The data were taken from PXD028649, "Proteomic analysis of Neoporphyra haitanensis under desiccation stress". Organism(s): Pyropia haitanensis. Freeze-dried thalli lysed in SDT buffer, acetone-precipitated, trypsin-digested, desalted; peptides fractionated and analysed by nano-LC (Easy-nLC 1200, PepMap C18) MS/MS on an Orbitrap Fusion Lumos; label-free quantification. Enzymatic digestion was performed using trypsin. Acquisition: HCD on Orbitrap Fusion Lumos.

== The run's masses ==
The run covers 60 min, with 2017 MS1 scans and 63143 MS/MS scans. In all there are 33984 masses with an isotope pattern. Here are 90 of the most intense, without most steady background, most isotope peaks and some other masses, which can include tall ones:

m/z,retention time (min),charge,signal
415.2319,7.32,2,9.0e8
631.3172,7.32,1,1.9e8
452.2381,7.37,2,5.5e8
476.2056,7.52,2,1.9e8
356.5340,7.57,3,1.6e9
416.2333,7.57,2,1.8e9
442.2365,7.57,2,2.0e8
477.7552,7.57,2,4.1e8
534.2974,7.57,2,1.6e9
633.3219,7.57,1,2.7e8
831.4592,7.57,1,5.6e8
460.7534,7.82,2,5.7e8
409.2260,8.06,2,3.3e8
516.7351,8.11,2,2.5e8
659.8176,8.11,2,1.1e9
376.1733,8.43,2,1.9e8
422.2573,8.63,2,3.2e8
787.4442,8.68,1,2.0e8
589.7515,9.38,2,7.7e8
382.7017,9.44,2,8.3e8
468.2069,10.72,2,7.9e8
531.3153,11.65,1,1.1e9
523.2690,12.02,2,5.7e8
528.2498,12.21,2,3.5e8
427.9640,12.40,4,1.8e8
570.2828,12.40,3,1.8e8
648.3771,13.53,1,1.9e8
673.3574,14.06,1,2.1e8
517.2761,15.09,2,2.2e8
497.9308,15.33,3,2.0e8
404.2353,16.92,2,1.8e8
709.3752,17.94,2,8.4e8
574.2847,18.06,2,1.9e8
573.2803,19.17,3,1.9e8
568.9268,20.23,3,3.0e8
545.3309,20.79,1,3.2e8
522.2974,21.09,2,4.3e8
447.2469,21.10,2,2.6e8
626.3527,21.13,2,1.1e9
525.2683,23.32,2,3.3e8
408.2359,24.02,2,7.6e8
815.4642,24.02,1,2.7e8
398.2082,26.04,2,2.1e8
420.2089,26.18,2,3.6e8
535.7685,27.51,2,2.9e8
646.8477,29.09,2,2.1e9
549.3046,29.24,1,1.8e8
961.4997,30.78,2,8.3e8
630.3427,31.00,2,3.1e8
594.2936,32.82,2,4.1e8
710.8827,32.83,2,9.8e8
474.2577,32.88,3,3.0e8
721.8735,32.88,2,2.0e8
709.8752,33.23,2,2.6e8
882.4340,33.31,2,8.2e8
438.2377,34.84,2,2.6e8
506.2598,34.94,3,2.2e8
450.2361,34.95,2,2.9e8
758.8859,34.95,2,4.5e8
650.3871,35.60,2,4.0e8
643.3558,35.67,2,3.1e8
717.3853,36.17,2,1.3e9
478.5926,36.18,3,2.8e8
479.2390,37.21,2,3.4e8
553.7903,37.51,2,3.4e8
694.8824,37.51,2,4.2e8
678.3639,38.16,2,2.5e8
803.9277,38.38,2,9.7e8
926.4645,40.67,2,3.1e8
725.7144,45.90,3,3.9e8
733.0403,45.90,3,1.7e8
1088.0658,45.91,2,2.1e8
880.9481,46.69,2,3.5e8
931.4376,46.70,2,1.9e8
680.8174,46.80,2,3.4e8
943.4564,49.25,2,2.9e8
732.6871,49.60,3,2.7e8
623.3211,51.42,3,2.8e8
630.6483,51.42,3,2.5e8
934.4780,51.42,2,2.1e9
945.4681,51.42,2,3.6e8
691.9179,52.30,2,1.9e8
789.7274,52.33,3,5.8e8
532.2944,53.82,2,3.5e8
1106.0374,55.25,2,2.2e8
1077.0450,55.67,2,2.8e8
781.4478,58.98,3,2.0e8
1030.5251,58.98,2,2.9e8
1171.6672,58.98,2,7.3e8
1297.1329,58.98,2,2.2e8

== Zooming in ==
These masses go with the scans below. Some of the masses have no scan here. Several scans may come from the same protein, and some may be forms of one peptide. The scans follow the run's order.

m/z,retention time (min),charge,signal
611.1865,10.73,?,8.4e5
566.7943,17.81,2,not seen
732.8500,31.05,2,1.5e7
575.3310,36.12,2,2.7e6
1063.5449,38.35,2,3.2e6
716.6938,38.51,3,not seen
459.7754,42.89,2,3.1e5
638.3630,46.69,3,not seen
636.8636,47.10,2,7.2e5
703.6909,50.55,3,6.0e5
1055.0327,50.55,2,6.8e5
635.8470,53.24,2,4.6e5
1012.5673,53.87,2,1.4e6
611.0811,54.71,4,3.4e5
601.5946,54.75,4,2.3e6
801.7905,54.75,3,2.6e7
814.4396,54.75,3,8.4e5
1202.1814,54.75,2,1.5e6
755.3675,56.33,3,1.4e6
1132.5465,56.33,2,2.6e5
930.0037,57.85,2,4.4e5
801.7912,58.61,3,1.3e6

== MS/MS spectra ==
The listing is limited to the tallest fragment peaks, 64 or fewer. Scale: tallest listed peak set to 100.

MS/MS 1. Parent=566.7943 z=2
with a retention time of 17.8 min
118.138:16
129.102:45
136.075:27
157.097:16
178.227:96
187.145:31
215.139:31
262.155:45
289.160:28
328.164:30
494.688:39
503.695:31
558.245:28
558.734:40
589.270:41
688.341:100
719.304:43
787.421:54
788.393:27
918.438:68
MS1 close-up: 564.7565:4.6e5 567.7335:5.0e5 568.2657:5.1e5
Fragment assignments: 688.341 -> y6, 918.438 -> y8, 787.421 -> y7, 589.270 -> y5, 215.139 -> b2, 187.145 -> a2, 328.164 -> b3-H2O, 289.160 -> y2
Top hit: ITMVVQGDNR
Estimated probability: 0.99
Source protein: Acetolactate synthase small subunit (ilvH, Q1XDQ7, Pyropia yezoensis)

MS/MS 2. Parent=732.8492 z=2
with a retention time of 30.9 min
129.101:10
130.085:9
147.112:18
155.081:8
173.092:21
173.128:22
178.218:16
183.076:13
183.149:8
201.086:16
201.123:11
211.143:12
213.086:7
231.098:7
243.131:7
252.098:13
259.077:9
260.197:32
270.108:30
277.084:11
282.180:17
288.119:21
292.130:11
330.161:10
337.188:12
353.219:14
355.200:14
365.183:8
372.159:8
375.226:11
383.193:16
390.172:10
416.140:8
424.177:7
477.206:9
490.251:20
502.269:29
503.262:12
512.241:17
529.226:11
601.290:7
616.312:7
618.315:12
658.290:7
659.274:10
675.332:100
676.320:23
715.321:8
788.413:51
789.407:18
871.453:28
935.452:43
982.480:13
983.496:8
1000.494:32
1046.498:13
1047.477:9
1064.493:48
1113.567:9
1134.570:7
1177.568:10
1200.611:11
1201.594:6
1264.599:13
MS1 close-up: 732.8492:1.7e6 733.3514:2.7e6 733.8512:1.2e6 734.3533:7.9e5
Fragment assignments: 675.332 -> y6, 788.413 -> y7, 1064.493 -> y9, 935.452 -> y8, 260.197 -> y2, 1000.494 -> y9-CH4SO, 270.108 -> b3-H2O, 871.453 -> y8-CH4SO, 173.128 -> int. SL-CO, 173.092 -> a2, 288.119 -> b3, 490.251 -> y4, 147.112 -> y1, 512.241 -> b5-H2O, 383.193 -> b4-H2O, 201.086 -> b2, 1264.599 -> y11, 183.076 -> b2-H2O, 1046.498 -> y9-H2O, 618.315 -> y5, 277.084 -> int. EM(+15.99), 375.226 -> y3, 1200.611 -> y11-CH4SO, 201.123 -> int. SL, 1177.568 -> y10, 659.274 -> b6-H2O, 129.101 -> y1-H2O, 390.172 -> int. LEM(+15.99), 1047.477 -> y9-NH3, 259.077 -> int. EM(+15.99)-H2O, 130.085 -> y1-NH3, 416.140 -> int. GQDD, 372.159 -> int. LEM(+15.99)-H2O, 601.290 -> y5-NH3
Top hit: EASLEM(+15.99)LGQDDIK
Estimated probability: 0.99
Source protein: Allophycocyanin gamma subunit (apcD, M9PRP6, Pyropia haitanensis)

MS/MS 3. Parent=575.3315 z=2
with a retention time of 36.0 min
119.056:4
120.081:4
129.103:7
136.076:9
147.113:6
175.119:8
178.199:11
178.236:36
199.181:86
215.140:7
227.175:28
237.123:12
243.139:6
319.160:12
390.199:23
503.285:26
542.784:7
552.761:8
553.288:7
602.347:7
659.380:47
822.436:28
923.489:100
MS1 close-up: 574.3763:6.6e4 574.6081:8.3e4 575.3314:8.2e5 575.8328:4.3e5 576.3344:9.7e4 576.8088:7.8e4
Fragment assignments: 923.489 -> y9, 199.181 -> a2, 659.380 -> y7, 227.175 -> b2, 822.436 -> y8, 503.285 -> y5, 390.199 -> y4, 319.160 -> y3, 136.076 -> imm. Y, 602.347 -> y6, 215.140 -> int. IT, 129.103 -> y1-H2O, 243.139 -> y5-H2O++, 147.113 -> y1
Top hit: LITYGVLAGDK
Estimated probability: 0.99
Source protein: Allophycocyanin gamma subunit (apcD, M9PRP6, Pyropia haitanensis)

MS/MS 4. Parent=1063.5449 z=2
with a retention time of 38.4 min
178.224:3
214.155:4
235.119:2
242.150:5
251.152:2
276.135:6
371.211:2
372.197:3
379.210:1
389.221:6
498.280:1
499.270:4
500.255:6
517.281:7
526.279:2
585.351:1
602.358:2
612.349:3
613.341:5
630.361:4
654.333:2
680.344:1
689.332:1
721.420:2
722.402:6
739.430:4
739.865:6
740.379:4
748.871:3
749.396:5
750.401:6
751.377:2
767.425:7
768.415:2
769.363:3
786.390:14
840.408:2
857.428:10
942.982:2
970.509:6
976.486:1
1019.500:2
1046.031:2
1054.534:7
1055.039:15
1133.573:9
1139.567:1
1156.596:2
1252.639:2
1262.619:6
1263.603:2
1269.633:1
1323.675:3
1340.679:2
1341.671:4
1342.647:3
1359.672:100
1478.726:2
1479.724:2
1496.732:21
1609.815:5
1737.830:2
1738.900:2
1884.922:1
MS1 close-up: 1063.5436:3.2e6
Fragment assignments: 1359.672 -> y14, 1496.732 -> y15, 1055.039 -> p-NH3++, 786.390 -> y9, 857.428 -> y10, 1133.573 -> y12, 767.425 -> b6, 1054.534 -> p-H2O++, 517.281 -> b4, 500.255 -> b4-NH3, 389.221 -> b3, 276.135 -> int. FQ, 1262.619 -> y13, 739.865 -> y15-H2O++, 970.509 -> y11, 750.401 -> b6-NH3, 1609.815 -> y16, 613.341 -> b5-NH3, 242.150 -> b2, 630.361 -> b5, 739.430 -> a6, 499.270 -> b4-H2O, 214.155 -> a2, 1341.671 -> y14-H2O, 1342.647 -> y14-NH3, 612.349 -> b5-H2O, 748.871 -> y15++, 1323.675 -> b11-NH3, 372.197 -> b3-NH3, 769.363 -> y9-NH3, 942.982 -> y18++, 1156.596 -> b9, 235.119 -> int. HP, 526.279 -> int. FQLH, 251.152 -> int. LH, 1479.724 -> y15-NH3, 1478.726 -> y15-H2O, 371.211 -> b3-H2O, 840.408 -> y10-NH3, 1252.639 -> b10-NH3, 379.210 -> int. QLH, 1139.567 -> b9-NH3, 976.486 -> b19++, 689.332 -> y8, 1884.922 -> y18, 680.344 -> y14++
Top hit: QIFQLHPEYIAPGGNAAGSR
Estimated probability: 0.99
Source protein: Allophycocyanin gamma subunit (apcD, M9PRP6, Pyropia haitanensis)

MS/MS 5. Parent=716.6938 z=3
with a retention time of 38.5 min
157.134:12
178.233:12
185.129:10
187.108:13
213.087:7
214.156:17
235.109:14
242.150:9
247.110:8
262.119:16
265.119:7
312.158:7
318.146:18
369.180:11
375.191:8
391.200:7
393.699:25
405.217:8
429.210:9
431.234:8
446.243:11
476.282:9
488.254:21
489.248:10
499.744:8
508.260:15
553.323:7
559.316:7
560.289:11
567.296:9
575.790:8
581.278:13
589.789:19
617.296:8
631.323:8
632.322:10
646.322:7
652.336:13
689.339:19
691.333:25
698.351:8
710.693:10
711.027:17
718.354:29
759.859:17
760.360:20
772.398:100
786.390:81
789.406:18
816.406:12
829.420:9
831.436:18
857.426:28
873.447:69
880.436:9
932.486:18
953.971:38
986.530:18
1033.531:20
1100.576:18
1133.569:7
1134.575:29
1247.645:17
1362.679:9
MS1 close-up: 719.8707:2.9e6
Against scan 4, this peptide measures about 21.98 Da heavier. Shared peaks include that scan's b2, y8, y9, y10 and y12. Moved by the same mass, divided by the ion's charge: that scan's y14++ to 691.333, y15++ to 759.859, y18++ to 953.971.
Fragment assignments: 786.390 -> y9, 953.971 -> y18++, 857.426 -> y10, 691.333 -> y14++, 393.699 -> y9++, 760.360 -> y15++ 13C, 589.789 -> b9++, 689.339 -> y8, 711.027 -> p-NH3+++, 214.156 -> a2, 759.859 -> y15++, 508.260 -> b8++, 581.278 -> b9-NH3++, 816.406 -> y16++, 632.322 -> y7, 710.693 -> p-H2O+++, 880.436 -> y17++, 567.296 -> y12++, 429.210 -> y10++, 242.150 -> b2, 1362.679 -> b11, 499.744 -> b8-NH3++, 646.322 -> b10++, 1133.569 -> y12
Top hit: QIFQLHPEYIAPGGNAAGSR with a sodium ion in place of a proton (+21.982 Da) (unlocalised)
Estimated probability: 0.90
Source protein: Allophycocyanin gamma subunit (apcD, M9PRP6, Pyropia haitanensis)

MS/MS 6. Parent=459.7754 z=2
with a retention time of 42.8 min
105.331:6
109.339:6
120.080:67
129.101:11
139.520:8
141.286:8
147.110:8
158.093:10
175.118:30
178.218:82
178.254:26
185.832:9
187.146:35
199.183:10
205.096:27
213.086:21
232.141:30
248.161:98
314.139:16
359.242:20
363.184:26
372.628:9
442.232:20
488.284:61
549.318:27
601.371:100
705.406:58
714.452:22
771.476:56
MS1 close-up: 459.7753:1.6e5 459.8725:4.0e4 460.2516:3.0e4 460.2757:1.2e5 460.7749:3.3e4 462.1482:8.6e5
Fragment assignments: 601.371 -> y5, 120.080 -> imm. F, 488.284 -> y4, 771.476 -> y7, 175.118 -> y1, 205.096 -> b2, 714.452 -> y6, 359.242 -> y3, 158.093 -> y1-NH3
Top hit: FGIIEIAR
Estimated probability: 0.99
Source protein: Acetolactate synthase small subunit (ilvH, Q1XDQ7, Pyropia yezoensis)

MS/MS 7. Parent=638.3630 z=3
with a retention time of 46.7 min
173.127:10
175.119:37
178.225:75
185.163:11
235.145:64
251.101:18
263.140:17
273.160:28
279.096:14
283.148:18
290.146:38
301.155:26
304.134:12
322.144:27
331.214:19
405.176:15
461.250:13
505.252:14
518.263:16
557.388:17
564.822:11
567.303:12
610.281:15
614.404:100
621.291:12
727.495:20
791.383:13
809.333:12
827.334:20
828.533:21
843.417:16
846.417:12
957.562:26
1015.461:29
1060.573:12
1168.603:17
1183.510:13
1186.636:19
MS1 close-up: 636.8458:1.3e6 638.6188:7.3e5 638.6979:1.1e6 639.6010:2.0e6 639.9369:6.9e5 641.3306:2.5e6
Fragment assignments: 614.404 -> y6, 175.119 -> y1, 301.155 -> int. GDK, 957.562 -> y9, 828.533 -> y8, 727.495 -> y7, 331.214 -> y3, 1168.603 -> b12-H2O, 557.388 -> y5, 843.417 -> b9
Top hit: GVLAGDKDSIETIGIIGVR
Estimated probability: 0.90
Source protein: Allophycocyanin gamma subunit (apcD, M9PRP6, Pyropia haitanensis)

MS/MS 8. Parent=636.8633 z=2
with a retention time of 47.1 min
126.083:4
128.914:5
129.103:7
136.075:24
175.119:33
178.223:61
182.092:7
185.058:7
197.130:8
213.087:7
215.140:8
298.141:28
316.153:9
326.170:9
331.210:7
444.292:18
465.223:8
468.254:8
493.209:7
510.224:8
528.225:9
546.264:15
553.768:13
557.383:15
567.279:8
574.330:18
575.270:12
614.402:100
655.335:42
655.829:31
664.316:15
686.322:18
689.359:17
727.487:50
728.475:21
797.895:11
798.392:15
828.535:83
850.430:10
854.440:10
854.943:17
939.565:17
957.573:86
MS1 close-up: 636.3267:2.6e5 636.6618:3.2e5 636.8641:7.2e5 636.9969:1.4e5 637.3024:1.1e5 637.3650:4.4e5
Against scan 7, the neutral mass is about 640.36 Da lighter. Shared peaks include that scan's y1, y3, y5, y6, y7, y8 and y9.
Fragment assignments: 614.402 -> y6, 957.573 -> y9, 828.535 -> y8, 727.487 -> y7, 175.119 -> y1, 298.141 -> b3-H2O, 444.292 -> y4, 939.565 -> y9-H2O, 557.383 -> y5, 316.153 -> b3, 215.140 -> int. TI, 197.130 -> int. TI-H2O, 331.210 -> y3, 185.058 -> b2-H2O
Top hit: DSIETIGIIGVR
Estimated probability: 0.99
Source protein: Allophycocyanin gamma subunit (apcD, M9PRP6, Pyropia haitanensis)

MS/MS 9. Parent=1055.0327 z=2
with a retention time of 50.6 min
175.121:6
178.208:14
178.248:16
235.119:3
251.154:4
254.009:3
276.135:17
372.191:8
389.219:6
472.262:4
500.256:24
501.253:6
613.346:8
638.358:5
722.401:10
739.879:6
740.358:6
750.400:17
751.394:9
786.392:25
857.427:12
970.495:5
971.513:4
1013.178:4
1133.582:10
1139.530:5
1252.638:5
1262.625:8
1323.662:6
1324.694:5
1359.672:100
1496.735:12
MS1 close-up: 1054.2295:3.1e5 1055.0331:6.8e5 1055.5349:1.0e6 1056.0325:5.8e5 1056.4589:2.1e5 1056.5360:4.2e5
Compared with scan 4, the neutral mass is about 17.02 Da lighter. Recurring here: scan 4's y9, y10, y11, y12, y13, y14 and y15. Moved by the same mass: scan 4's b3 to 372.191, b4 to 500.256, b5 to 613.346, b6 to 750.400.
Fragment assignments: 1359.672 -> y14, 786.392 -> y9, 500.256 -> b4, 750.400 -> b6, 276.135 -> int. FQ, 857.427 -> y10, 1496.735 -> y15, 722.401 -> a6, 1133.582 -> y12, 1262.625 -> y13, 613.346 -> b5, 372.191 -> b3, 740.358 -> y15-NH3++, 389.219 -> int. IFQ, 1323.662 -> b11, 739.879 -> y15-H2O++, 175.121 -> y1, 970.495 -> y11, 1252.638 -> b10, 472.262 -> a4, 251.154 -> int. LH, 235.119 -> int. HP
Top hit: (-17.03)-QIFQLHPEYIAPGGNAAGSR
Estimated probability: 0.99
Source protein: Allophycocyanin gamma subunit (apcD, M9PRP6, Pyropia haitanensis)

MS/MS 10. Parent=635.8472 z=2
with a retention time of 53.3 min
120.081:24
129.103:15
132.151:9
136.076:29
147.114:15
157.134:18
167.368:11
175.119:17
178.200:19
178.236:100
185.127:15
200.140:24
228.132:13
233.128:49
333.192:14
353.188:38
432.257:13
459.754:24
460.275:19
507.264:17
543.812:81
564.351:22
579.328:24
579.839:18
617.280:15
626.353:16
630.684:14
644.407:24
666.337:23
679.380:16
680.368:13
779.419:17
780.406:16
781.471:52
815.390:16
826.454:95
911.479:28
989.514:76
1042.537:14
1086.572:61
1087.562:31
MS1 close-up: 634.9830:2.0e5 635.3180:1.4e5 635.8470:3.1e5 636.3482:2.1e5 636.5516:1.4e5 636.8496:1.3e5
Fragment assignments: 826.454 -> y6, 989.514 -> y7, 1086.572 -> y8, 136.076 -> imm. Y, 120.081 -> imm. F, 564.351 -> y4, 157.134 -> a2, 175.119 -> y1, 679.380 -> y5, 185.127 -> b2
Top hit: IAPYFDYIIR
Estimated probability: 0.99
Source protein: Allophycocyanin gamma subunit (apcD, M9PRP6, Pyropia haitanensis)

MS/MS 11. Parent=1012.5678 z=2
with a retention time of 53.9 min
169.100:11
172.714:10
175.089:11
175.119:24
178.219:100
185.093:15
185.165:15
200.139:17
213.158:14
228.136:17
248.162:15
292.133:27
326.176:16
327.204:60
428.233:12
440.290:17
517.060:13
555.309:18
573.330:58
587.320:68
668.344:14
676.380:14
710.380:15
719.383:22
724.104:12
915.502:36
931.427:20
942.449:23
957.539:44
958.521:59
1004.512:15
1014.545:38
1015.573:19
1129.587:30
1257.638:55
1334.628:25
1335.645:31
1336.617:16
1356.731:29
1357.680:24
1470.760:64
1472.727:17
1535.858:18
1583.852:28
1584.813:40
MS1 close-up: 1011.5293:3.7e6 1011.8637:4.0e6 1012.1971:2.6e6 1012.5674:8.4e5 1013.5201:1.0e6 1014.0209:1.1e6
Fragment assignments: 587.320 -> y5, 1470.760 -> y13, 327.204 -> b3, 1257.638 -> y11, 1014.545 -> y9, 915.502 -> y8, 1129.587 -> y10, 1356.731 -> y12, 1583.852 -> y14, 175.119 -> y1, 440.290 -> b4, 185.165 -> a2, 213.158 -> b2
Top hit: LVNILNVQDVTNIPSVER with an M+1 precursor
Estimated probability: 0.99
Source protein: Acetolactate synthase small subunit (ilvH, Q1XDQ7, Pyropia yezoensis)

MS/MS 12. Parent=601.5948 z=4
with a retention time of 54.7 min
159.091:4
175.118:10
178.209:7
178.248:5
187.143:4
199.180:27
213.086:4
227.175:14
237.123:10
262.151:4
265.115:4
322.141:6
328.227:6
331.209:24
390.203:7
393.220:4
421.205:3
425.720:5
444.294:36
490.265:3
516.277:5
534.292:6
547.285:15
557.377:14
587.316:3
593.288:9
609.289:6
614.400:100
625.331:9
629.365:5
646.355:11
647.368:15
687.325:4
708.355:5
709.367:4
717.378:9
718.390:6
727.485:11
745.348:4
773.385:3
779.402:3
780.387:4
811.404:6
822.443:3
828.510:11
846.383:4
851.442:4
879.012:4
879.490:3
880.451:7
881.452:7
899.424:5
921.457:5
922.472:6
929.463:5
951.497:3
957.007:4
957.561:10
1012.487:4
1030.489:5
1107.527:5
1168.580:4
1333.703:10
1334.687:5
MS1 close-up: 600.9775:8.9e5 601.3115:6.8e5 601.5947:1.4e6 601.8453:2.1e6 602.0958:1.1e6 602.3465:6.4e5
Against scan 7, the neutral mass is about 490.28 Da heavier. The peaks in common include that scan's y1, y3, y5, y6, y7 and y9. Moved by the same mass: scan 7's b9 to 1333.703 (b13 here).
Fragment assignments: 614.400 -> y6, 444.294 -> y4, 199.180 -> a2, 331.209 -> y3, 647.368 -> b6, 227.175 -> b2, 557.377 -> y5, 727.485 -> y7, 957.561 -> y9, 1333.703 -> b13, 175.118 -> y1, 322.141 -> int. TYG, 328.227 -> b3, 629.365 -> b6-H2O, 421.205 -> int. TYGV, 779.402 -> b15-H2O++, 822.443 -> y16++
Top hit: LITYGVLAGDKDSIETIGIIGVR
Estimated probability: 0.99
Source protein: Allophycocyanin gamma subunit (apcD, M9PRP6, Pyropia haitanensis)

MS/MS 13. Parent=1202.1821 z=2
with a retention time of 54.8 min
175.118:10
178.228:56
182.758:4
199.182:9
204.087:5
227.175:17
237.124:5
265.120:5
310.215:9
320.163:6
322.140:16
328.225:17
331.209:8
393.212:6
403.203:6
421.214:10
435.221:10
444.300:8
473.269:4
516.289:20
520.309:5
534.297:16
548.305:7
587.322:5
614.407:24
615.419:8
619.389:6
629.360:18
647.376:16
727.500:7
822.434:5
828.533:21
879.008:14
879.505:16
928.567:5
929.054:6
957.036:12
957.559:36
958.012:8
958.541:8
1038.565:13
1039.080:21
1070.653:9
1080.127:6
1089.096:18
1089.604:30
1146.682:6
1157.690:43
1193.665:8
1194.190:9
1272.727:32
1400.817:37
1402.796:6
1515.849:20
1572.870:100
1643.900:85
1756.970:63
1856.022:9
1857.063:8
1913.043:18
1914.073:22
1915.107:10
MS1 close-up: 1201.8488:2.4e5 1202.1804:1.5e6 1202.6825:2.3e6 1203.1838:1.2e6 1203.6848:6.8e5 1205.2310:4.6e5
The same neutral mass as scan 12, in a different charge state and at about the same time. The peaks in common include scan 12's b2, b3, b6, y1, y3, y4, y6 and y9.
Fragment assignments: 1572.870 -> y15, 1643.900 -> y16, 1756.970 -> y17, 1157.690 -> y11, 1400.817 -> y13, 957.559 -> y9, 1272.727 -> y12, 1089.604 -> y21++ 13C, 614.407 -> y6, 828.533 -> y8, 1515.849 -> y14, 1089.096 -> y21++, 629.360 -> b6-H2O, 1913.043 -> y19, 227.175 -> b2, 328.225 -> b3, 879.505 -> y17++ 13C, 647.376 -> b6, 322.140 -> int. TYG, 879.008 -> y17++, 1038.565 -> y20++, 957.036 -> y19++, 175.118 -> y1, 1856.022 -> y18, 1070.653 -> y10, 310.215 -> b3-H2O, 199.182 -> a2, 444.300 -> y4, 1193.665 -> p-NH3++, 331.209 -> y3, 548.305 -> b5, 320.163 -> int. YGV, 265.120 -> int. TY, 237.124 -> int. TY-CO, 473.269 -> b4-H2O
Top hit: LITYGVLAGDKDSIETIGIIGVR
Estimated probability: 0.99
Source protein: Allophycocyanin gamma subunit (apcD, M9PRP6, Pyropia haitanensis)

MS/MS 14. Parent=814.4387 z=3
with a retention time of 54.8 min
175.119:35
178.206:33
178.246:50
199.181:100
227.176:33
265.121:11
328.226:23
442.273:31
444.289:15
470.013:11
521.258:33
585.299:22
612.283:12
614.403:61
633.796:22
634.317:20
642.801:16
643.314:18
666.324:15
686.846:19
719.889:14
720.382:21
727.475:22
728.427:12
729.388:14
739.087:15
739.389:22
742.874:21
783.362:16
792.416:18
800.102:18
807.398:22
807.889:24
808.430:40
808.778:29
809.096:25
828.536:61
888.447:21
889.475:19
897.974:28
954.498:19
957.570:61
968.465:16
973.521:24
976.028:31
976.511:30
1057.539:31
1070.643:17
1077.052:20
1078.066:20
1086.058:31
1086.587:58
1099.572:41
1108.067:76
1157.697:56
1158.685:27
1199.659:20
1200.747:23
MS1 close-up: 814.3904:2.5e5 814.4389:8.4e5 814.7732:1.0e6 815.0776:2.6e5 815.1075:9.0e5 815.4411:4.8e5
Against scan 12, this peptide measures about 37.94 Da heavier. Shared peaks include scan 12's b2, b3, y1, y4, y6, y7 and y9.
Fragment assignments: 199.181 -> a2, 1108.067 -> y21++, 828.536 -> y8, 957.570 -> y9, 614.403 -> y6, 1157.697 -> y11, 1099.572 -> y21-NH3++, 808.430 -> p-H2O+++, 175.119 -> y1, 227.176 -> b2, 1057.539 -> y20++, 976.028 -> y19++, 897.974 -> y17++, 328.226 -> b3, 727.475 -> y7, 633.796 -> b12-H2O++, 585.299 -> b11++, 807.398 -> b15++, 742.874 -> b14++, 1070.643 -> y10, 642.801 -> b12++, 444.289 -> y4, 265.121 -> int. TY
Top hit: LITYGVLAGDKDSIETIGIIGVR with a calcium ion in place of two protons (+37.947 Da) (unlocalised)
Estimated probability: 0.90
Source protein: Allophycocyanin gamma subunit (apcD, M9PRP6, Pyropia haitanensis)

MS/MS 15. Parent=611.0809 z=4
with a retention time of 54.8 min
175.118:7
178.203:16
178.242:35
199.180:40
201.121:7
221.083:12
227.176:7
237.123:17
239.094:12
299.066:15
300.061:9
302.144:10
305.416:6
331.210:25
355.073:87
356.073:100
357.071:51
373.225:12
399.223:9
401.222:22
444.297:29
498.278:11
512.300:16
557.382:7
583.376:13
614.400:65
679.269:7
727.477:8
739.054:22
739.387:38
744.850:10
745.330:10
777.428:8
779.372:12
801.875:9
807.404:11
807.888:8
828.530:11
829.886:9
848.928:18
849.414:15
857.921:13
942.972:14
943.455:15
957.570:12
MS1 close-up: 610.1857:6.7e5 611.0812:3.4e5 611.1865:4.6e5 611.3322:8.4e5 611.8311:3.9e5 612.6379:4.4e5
Fragment assignments: 614.400 -> y6, 199.180 -> a2, 739.387 -> y21+++ 13C, 444.297 -> y4, 331.210 -> y3, 739.054 -> y21+++, 849.414 -> b16-NH3++, 942.972 -> b18++, 857.921 -> b16++, 957.570 -> y9, 828.530 -> y8, 807.404 -> b15++, 727.477 -> y7, 557.382 -> y5, 227.176 -> b2, 175.118 -> y1
Top hit: LITYGVLAGDKDSIETIGIIGVR with a calcium ion in place of two protons (+37.947 Da); the site is not settled
Estimated probability: 0.40
Source protein: Allophycocyanin gamma subunit (apcD, M9PRP6, Pyropia haitanensis), if the peptide is right

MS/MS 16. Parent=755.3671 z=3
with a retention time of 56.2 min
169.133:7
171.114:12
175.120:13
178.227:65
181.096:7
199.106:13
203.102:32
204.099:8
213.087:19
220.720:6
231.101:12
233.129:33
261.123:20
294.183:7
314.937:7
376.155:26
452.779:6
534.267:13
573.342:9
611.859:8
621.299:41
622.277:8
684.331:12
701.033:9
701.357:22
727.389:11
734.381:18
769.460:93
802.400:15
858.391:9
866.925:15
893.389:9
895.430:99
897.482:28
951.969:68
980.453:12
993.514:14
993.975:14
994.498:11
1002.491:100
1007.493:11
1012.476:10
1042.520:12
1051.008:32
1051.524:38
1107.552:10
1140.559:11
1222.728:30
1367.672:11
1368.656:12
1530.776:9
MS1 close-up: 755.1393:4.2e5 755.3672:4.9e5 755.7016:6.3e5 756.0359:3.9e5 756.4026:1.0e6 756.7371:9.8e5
Fragment assignments: 1002.491 -> y18++, 895.430 -> y16++, 951.969 -> y17++, 621.299 -> y6, 233.129 -> a2, 1051.008 -> y19++, 261.123 -> b2, 734.381 -> y7, 802.400 -> y14++, 866.925 -> y15++, 993.975 -> y18-NH3++, 175.120 -> y1, 534.267 -> y5, 1042.520 -> y19-NH3++, 171.114 -> int. IG, 1367.672 -> b12, 858.391 -> y15-NH3++
Top hit: YPTIGELQSIQDYLSTGSNR + a sodium ion in place of a proton (+21.982 Da) (site open)
Estimated probability: 0.90
Source protein: Allophycocyanin gamma subunit (apcD, M9PRP6, Pyropia haitanensis)

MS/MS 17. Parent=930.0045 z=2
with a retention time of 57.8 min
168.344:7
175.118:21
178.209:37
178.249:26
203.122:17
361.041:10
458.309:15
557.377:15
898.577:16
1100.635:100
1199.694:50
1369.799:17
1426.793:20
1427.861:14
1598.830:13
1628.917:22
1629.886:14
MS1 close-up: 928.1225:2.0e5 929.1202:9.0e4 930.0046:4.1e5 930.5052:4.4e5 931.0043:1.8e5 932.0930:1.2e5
Fragment assignments: 1100.635 -> y10, 1199.694 -> y11, 1628.917 -> y16, 175.118 -> y1, 1369.799 -> y13, 203.122 -> a2, 898.577 -> y8, 458.309 -> y4, 557.377 -> y5
Top hit: VMDSGGLVSDEIVVGLIR
Estimated probability: 0.90
Source protein: Uncharacterized protein (I4F81_004561, A0ACC3BVR3, Pyropia yezoensis)

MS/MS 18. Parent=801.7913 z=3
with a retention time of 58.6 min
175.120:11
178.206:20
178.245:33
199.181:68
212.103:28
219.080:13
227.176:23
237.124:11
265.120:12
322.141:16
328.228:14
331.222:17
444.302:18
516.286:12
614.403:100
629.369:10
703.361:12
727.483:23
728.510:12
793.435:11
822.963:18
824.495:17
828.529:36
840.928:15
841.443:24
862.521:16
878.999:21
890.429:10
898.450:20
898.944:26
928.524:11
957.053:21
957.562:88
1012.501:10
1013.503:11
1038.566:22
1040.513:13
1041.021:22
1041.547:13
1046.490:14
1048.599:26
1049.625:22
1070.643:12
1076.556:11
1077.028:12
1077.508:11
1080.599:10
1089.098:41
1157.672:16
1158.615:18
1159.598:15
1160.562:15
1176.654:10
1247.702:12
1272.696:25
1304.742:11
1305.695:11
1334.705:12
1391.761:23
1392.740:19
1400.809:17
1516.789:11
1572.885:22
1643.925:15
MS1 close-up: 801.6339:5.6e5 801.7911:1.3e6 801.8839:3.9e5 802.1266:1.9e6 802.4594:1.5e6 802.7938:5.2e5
The same neutral mass as scan 12, at another charge, but 4 min later. The peaks in common include scan 12's b2, b3, y1, y6, y7 and y9.
Fragment assignments: 614.403 -> y6, 957.562 -> y9, 199.181 -> a2, 1089.098 -> y21++, 828.529 -> y8, 1272.696 -> y12, 727.483 -> y7, 227.176 -> b2, 1038.566 -> y20++, 1572.885 -> y15, 957.053 -> y19++, 878.999 -> y17++, 1400.809 -> y13, 322.141 -> int. TYG, 1157.672 -> y11, 1643.925 -> y16, 328.228 -> b3, 265.120 -> int. TY, 1070.643 -> y10, 928.524 -> y18++, 175.120 -> y1, 237.124 -> int. TY-CO, 1080.599 -> y21-NH3++, 629.369 -> b6-H2O
Top hit: LITYGVLAGDKDSIETIGIIGVR
Estimated probability: 0.99
Source protein: Allophycocyanin gamma subunit (apcD, M9PRP6, Pyropia haitanensis)

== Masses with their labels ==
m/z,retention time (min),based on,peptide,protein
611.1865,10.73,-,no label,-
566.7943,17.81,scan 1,ITMVVQGDNR,ilvH
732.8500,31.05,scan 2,EASLEM(+15.99)LGQDDIK,apcD
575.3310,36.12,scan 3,LITYGVLAGDK,apcD
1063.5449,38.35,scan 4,QIFQLHPEYIAPGGNAAGSR,apcD
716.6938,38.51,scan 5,QIFQLHPEYIAPGGNAAGSR + a sodium ion in place of a proton (+21.982 Da) (site open),apcD
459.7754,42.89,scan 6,FGIIEIAR,ilvH
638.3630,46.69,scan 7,GVLAGDKDSIETIGIIGVR,apcD
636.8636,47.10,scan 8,DSIETIGIIGVR,apcD
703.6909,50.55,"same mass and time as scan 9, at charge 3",(-17.03)-QIFQLHPEYIAPGGNAAGSR,apcD
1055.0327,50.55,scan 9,(-17.03)-QIFQLHPEYIAPGGNAAGSR,apcD
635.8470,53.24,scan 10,IAPYFDYIIR,apcD
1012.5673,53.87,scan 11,LVNILNVQDVTNIPSVER with an M+1 precursor,ilvH
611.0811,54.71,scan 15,"LITYGVLAGDKDSIETIGIIGVR and a calcium ion in place of two protons (+37.947 Da), position not fixed by the fragments (only a guess)","apcD, if the peptide is right"
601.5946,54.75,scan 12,LITYGVLAGDKDSIETIGIIGVR,apcD
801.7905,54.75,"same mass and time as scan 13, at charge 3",LITYGVLAGDKDSIETIGIIGVR,apcD
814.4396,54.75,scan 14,"LITYGVLAGDKDSIETIGIIGVR plus a calcium ion in place of two protons (+37.947 Da), site not determined",apcD
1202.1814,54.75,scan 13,LITYGVLAGDKDSIETIGIIGVR,apcD
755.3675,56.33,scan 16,YPTIGELQSIQDYLSTGSNR with a sodium ion in place of a proton (+21.982 Da); the site is not settled,apcD
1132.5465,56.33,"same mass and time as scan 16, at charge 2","YPTIGELQSIQDYLSTGSNR and a sodium ion in place of a proton (+21.982 Da), position not fixed by the fragments",apcD
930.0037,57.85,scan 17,VMDSGGLVSDEIVVGLIR,Uncharacterized protein (A0ACC3BVR3)
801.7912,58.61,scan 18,LITYGVLAGDKDSIETIGIIGVR,apcD

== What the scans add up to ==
- Scans 1, 6 and 11: 3 peptides of Acetolactate synthase small subunit (ilvH, Q1XDQ7, Pyropia yezoensis). These scans cover residues 46-55, 67-84 and 141-148 of its 174 residues.
- Scans 2, 3, 4, 5, 7, 8, 9, 10, 12, 13, 14, 16 and 18: 8 peptides of Allophycocyanin gamma subunit (apcD, M9PRP6, Pyropia haitanensis). These scans cover residues 17-36, 57-76, 91-113, 135-147 and 149-158 of its 161 residues. Scan 15 may belong here too.